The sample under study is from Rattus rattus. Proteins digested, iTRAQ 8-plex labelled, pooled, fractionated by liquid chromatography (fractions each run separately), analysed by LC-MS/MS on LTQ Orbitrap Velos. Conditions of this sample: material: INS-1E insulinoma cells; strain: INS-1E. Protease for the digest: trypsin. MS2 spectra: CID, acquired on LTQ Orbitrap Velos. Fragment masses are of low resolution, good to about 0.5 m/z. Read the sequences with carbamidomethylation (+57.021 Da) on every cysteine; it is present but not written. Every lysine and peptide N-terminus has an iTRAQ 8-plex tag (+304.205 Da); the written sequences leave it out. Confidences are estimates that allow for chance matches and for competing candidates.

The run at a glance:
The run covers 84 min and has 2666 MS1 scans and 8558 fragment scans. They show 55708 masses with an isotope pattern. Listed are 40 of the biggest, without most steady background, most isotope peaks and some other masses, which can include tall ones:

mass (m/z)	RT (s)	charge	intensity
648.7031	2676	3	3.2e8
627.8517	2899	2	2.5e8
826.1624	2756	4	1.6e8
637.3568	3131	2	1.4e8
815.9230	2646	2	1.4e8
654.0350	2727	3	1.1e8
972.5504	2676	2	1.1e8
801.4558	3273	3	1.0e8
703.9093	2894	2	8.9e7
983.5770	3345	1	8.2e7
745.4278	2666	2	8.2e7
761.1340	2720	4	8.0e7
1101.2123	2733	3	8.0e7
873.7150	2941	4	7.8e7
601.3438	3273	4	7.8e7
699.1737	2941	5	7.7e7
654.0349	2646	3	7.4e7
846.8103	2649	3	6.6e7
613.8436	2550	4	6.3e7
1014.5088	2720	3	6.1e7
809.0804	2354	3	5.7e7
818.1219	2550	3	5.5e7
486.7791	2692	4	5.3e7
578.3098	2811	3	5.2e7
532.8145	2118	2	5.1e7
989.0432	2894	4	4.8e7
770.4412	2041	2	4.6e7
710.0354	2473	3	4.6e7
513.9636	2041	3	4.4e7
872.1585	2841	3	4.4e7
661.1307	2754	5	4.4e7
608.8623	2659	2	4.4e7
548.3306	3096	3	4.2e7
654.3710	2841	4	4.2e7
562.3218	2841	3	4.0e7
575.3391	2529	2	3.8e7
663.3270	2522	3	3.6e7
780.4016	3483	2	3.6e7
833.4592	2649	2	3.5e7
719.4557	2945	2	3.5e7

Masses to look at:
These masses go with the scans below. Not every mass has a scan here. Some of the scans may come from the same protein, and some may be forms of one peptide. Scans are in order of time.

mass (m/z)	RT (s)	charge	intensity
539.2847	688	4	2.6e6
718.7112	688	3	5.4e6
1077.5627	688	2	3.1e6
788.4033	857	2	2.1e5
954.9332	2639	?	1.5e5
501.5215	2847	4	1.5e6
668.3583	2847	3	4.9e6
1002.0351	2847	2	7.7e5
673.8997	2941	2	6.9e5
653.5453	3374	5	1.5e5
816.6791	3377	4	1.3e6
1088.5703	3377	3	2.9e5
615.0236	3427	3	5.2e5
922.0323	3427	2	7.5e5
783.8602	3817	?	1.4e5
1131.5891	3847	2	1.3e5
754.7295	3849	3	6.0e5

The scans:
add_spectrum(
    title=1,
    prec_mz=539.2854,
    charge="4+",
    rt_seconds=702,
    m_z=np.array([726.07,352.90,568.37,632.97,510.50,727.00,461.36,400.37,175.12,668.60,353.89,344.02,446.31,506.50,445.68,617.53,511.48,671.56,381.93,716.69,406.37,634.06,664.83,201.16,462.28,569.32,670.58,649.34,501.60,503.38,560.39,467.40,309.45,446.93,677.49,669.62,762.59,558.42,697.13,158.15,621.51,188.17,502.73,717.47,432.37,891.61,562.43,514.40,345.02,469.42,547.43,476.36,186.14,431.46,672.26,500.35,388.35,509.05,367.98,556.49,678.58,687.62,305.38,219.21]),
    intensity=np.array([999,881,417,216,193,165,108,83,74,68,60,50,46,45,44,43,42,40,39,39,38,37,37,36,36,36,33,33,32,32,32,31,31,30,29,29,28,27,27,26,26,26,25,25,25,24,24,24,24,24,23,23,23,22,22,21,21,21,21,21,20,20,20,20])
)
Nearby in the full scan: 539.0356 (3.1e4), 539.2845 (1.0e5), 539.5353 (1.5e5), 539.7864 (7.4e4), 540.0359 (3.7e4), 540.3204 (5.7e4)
First choice: RTAEEEDEADPKR (secure)
From: Parathymosin (Ptms, P04550, Rattus norvegicus)
Peak labels:
y1 175.12
y3++ 352.90
b1 461.36
b1 13C 462.28
y6++ 510.50
b2 562.43
b8++ 632.97
b10++ 726.07
b5 891.61

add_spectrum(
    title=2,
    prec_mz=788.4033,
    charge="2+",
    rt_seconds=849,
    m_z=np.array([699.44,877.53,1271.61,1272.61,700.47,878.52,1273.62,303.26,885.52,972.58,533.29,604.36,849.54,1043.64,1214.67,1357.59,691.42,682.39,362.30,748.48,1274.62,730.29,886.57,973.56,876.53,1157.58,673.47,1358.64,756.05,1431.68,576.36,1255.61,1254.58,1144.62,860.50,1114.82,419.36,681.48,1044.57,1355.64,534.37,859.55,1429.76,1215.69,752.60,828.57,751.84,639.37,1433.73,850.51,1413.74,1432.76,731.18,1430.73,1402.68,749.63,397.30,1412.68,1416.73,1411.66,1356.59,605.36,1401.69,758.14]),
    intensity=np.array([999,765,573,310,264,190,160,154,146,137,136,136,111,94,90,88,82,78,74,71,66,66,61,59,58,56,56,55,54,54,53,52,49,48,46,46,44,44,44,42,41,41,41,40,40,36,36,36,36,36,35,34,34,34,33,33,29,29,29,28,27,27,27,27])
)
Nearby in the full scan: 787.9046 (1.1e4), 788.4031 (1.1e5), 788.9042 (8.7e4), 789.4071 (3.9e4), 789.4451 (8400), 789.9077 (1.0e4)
First choice: GGNASGEPGLEQR (secure)
From: Lysine-specific demethylase (Kdm3b, A0A8I5ZXX2, Rattus norvegicus)
Peak labels:
y2 303.26
b1 362.30
b2 419.36
b3 533.29
b3 13C 534.37
a4 576.36
b4 604.36
b4 13C 605.36
b5-H2O 673.47
y6-H2O 681.48
y6-NH3 682.39
b5 691.42
y6 699.44
y6 13C 700.47
b6 748.48
b6 13C 749.63
y7 828.57
a7 849.54
b7-H2O 859.55
b7-NH3 860.50
b7 877.53
b7 13C 878.52
y8 885.52
y8 13C 886.57
y9 972.58
y9 13C 973.56
y10 1043.64
y10 13C 1044.57
b10 1144.62
y11 1157.58
y12 1214.67
y12 13C 1215.69
b11-H2O 1255.61
b12 1401.69

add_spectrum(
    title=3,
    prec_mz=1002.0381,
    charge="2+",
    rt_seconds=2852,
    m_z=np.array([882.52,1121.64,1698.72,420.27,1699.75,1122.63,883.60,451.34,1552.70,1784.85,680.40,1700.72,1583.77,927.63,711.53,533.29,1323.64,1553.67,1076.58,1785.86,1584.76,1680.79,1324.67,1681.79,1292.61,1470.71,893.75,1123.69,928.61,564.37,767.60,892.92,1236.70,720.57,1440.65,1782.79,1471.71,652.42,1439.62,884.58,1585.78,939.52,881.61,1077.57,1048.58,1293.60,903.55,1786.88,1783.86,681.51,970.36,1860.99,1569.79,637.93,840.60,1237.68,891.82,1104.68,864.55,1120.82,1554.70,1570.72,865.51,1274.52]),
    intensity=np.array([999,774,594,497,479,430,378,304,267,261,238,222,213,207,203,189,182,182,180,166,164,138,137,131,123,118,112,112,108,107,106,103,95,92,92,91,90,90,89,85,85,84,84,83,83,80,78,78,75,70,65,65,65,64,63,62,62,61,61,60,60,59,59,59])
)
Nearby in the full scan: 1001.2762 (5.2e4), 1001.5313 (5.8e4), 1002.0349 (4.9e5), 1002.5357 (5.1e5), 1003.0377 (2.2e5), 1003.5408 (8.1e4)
First choice: DLFSDGHSEFLK (secure)
From: Protein disulfide-isomerase A3 (Pdia3, P11598, Rattus norvegicus)
Peak labels:
b1 420.27
y1 451.34
b2 533.29
y2 564.37
b9-H2O++ 637.93
a3 652.42
b3 680.40
b3 13C 681.51
y3 711.53
b10++ 720.57
y4 840.60
b5-H2O 864.55
b5 882.52
b5 13C 883.60
y5 927.63
y5 13C 928.61
b6 939.52
a7 1048.58
b7 1076.58
b7 13C 1077.57
y7-NH3 1104.68
y7 1121.64
y7 13C 1122.63
y8 1236.70
y8 13C 1237.68
b9-H2O 1274.52
b9 1292.61
b9 13C 1293.60
y9 1323.64
y9 13C 1324.67
b10 1439.62
b10 13C 1440.65
y10 1470.71
y10 13C 1471.71
b11 1552.70
b11 13C 1553.67
y11 1583.77
y11 13C 1584.76

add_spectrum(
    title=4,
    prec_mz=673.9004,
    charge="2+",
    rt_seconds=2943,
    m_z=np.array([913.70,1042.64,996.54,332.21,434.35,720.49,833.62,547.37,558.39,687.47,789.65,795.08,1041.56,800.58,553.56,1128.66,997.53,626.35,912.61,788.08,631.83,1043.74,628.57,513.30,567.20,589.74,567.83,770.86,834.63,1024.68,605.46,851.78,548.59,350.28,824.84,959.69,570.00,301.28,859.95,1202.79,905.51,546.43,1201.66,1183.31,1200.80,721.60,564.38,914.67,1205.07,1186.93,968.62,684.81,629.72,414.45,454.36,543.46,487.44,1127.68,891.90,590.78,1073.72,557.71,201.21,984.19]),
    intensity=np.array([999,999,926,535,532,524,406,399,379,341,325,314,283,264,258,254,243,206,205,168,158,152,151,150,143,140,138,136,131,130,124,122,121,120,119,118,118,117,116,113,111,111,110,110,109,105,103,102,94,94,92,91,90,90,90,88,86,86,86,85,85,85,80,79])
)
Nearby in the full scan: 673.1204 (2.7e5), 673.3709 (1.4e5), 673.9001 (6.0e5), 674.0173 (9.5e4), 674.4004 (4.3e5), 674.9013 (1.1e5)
First choice: ELLEAVNVR (secure)
From: PML nuclear body scaffold (Pml, F1M589, Rattus norvegicus)
Peak labels:
b1 434.35
y4 487.44
b2 547.37
y5 558.39
y6 687.47
b4 789.65
y7 800.58
y8 913.70
y8 13C 914.67
b6 959.69
b7 1073.72

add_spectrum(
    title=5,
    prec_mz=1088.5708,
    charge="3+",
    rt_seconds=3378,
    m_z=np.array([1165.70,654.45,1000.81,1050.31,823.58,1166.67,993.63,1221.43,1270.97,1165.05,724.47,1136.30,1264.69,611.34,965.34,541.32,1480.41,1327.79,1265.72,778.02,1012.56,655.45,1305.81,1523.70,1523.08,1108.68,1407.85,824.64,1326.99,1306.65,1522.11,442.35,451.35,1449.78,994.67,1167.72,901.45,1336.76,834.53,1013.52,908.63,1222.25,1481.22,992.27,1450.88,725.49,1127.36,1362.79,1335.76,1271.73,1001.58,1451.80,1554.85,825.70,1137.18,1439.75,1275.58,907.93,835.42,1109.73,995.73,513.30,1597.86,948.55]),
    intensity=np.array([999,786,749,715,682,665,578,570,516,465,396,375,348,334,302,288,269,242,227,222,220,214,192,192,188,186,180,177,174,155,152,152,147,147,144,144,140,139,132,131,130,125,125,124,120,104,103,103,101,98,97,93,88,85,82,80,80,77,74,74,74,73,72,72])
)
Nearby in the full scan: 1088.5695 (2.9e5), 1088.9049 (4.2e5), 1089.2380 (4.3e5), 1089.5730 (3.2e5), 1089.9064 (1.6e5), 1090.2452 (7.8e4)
First choice: HVIPM[Oxidation]NPNTDDLFNAVGDGIVLCK (secure)
From: Lymphocyte cytosolic protein 1 (Lcp1, A0A8I6G984, Rattus norvegicus)
Peak labels:
b1 442.35
y1 451.35
a2 513.30
b2 541.32
y2 611.34
b3 654.45
b3 13C 655.45
y3 724.47
y3 13C 725.49
b11++ 778.02
y4 823.58
y4 13C 824.64
b12++ 834.53
b13++ 907.93
b14++ 965.34
y6 993.63
y6 13C 994.67
b15++ 1000.81
b6 1012.56
b6 13C 1013.52
b16++ 1050.31
y7 1108.68
b18++ 1136.30
b19++ 1165.05
y8 1165.70
y8 13C 1166.67
b20++ 1221.43
y9 1264.69
y9 13C 1265.72
b21++ 1270.97
y21++ 1305.81
y10 1335.76
b10 1439.75
y11 1449.78
y11 13C 1450.88
b11 1554.85

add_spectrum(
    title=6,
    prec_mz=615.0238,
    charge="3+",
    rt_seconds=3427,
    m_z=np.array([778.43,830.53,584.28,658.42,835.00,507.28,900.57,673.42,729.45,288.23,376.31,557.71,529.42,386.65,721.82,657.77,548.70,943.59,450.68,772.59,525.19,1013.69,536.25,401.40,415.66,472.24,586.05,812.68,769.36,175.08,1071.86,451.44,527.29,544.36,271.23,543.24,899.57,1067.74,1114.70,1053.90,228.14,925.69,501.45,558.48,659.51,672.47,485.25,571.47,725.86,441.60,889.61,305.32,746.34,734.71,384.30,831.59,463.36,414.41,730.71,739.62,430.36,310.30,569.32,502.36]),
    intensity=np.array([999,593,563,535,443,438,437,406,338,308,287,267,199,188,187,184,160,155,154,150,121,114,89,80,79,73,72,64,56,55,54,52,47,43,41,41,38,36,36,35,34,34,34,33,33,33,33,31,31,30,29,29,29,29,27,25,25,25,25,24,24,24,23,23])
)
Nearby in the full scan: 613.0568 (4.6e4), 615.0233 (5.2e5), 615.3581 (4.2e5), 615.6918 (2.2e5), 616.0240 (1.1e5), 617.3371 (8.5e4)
First choice: APAEVQITAEQLLR (secure)
From: Crooked neck-like protein 1 (Crnkl1, P63155, Rattus norvegicus)
Peak labels:
y1 175.08
y2-NH3 271.23
y2 288.23
b1 376.31
y3-NH3 384.30
y3 401.40
y8++ 472.24
b7++ 507.28
y4 529.42
y9++ 536.25
b3 544.36
b8++ 557.71
b9-H2O++ 584.28
y10++ 586.05
b10++ 657.77
y5 658.42
y5 13C 659.51
b4 673.42
b11++ 721.82
y6 729.45
y13++ 734.71
b5 772.59
b12++ 778.43
y7 830.53
y7 13C 831.59
b13++ 835.00
b6 900.57
y8 943.59
b7 1013.69
b8 1114.70

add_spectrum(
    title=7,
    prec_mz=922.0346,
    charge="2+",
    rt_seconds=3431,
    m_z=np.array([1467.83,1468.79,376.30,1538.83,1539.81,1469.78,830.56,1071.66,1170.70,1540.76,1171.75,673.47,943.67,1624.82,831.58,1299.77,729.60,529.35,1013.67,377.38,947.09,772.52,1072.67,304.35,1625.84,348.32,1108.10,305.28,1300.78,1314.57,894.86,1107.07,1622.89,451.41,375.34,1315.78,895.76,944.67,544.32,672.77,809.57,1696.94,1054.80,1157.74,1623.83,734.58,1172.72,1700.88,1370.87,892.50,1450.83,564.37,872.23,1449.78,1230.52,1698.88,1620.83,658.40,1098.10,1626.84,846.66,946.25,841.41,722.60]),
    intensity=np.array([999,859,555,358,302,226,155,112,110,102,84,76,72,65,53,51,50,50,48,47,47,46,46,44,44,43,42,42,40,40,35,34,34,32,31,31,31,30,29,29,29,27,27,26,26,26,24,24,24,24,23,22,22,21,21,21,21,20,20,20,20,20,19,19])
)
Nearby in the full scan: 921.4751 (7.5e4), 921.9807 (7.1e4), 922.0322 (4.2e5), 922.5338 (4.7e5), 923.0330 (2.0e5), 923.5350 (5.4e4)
Same neutral mass as scan 6, at another charge and at about the same time. The peaks in common include that scan's b5, b7, y4, y5, y6, y7, y8 and y13++.
First choice: APAEVQITAEQLLR (secure)
From: Crooked neck-like protein 1 (Crnkl1, P63155, Rattus norvegicus)
Peak labels:
a1 348.32
b1 376.30
b1 13C 377.38
y4 529.35
b3 544.32
y5 658.40
b4 673.47
y6 729.60
y13++ 734.58
b5 772.52
y7 830.56
y7 13C 831.58
y8 943.67
y8 13C 944.67
b7 1013.67
y9 1071.66
y9 13C 1072.67
a9 1157.74
y10 1170.70
y10 13C 1171.75
y11 1299.77
y11 13C 1300.78
y12 1370.87
y13-H2O 1449.78
y13-NH3 1450.83
y13 1467.83
y13 13C 1468.79
b12-NH3 1538.83
b12-NH3 13C 1539.81

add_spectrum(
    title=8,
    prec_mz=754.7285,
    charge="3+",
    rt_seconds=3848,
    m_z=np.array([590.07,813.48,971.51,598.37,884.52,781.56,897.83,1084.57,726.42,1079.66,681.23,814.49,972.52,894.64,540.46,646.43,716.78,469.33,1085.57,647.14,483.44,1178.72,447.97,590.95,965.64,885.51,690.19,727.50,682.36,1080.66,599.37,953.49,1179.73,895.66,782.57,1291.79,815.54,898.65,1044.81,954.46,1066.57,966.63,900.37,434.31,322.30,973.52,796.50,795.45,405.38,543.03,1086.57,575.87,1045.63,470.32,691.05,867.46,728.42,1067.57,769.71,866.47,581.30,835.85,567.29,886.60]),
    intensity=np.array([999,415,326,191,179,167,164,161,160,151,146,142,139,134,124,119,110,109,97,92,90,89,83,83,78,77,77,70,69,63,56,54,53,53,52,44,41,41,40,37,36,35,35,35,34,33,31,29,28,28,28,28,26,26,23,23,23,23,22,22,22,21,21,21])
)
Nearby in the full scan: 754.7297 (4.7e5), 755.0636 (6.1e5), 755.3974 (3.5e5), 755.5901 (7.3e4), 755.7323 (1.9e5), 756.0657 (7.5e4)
First choice: ETFVIANVLSASQEFM[Oxidation]R (secure)
From: Ring finger protein 213 (Rnf213, A0A8I6AKP6, Rattus norvegicus)
Peak labels:
y2 322.30
b1 434.31
b5++ 447.97
y3 469.33
y3 13C 470.32
b6++ 483.44
b7++ 540.46
y9++ 543.03
b8++ 590.07
y4 598.37
y4 13C 599.37
b9++ 646.43
b10-H2O++ 681.23
b10++ 690.19
b11-H2O++ 716.78
y5 726.42
y5 13C 727.50
b4 781.56
b4 13C 782.57
y6-H2O 795.45
y6-NH3 796.50
y6 813.48
y6 13C 814.49
y7-H2O 866.47
y7-NH3 867.46
y7 884.52
y7 13C 885.51
b5 894.64
b5 13C 895.66
b14++ 897.83
y8-H2O 953.49
b6 965.64
b6 13C 966.63
y8 971.51
y8 13C 972.52
b16++ 1044.81
y9-H2O 1066.57
b7 1079.66
b7 13C 1080.66
y9 1084.57
y9 13C 1085.57
b8 1178.72
b8 13C 1179.73
b9 1291.79

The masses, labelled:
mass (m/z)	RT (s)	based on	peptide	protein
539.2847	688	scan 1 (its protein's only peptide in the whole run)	RTAEEEDEADPKR	Ptms (rests on one peptide)
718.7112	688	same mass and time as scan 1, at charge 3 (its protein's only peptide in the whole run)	RTAEEEDEADPKR	Ptms (rests on one peptide)
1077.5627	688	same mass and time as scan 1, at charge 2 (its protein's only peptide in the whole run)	RTAEEEDEADPKR	Ptms (rests on one peptide)
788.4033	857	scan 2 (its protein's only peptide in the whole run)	GGNASGEPGLEQR	Kdm3b (rests on one peptide)
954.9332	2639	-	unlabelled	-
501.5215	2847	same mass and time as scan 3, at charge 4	DLFSDGHSEFLK	Pdia3
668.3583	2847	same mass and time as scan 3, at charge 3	DLFSDGHSEFLK	Pdia3
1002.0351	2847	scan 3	DLFSDGHSEFLK	Pdia3
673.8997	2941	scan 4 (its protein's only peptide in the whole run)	ELLEAVNVR	Pml (rests on one peptide)
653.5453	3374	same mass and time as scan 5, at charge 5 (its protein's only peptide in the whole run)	HVIPM[Oxidation]NPNTDDLFNAVGDGIVLCK	Lcp1 (rests on one peptide)
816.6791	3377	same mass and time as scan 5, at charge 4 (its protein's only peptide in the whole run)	HVIPM[Oxidation]NPNTDDLFNAVGDGIVLCK	Lcp1 (rests on one peptide)
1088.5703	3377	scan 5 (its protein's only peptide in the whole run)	HVIPM[Oxidation]NPNTDDLFNAVGDGIVLCK	Lcp1 (rests on one peptide)
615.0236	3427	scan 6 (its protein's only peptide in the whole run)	APAEVQITAEQLLR	Crnkl1 (rests on one peptide)
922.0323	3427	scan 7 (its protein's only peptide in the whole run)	APAEVQITAEQLLR	Crnkl1 (rests on one peptide)
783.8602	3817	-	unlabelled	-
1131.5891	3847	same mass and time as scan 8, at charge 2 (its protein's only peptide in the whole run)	ETFVIANVLSASQEFM[Oxidation]R	Rnf213 (rests on one peptide)
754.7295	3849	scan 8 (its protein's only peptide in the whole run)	ETFVIANVLSASQEFM[Oxidation]R	Rnf213 (rests on one peptide)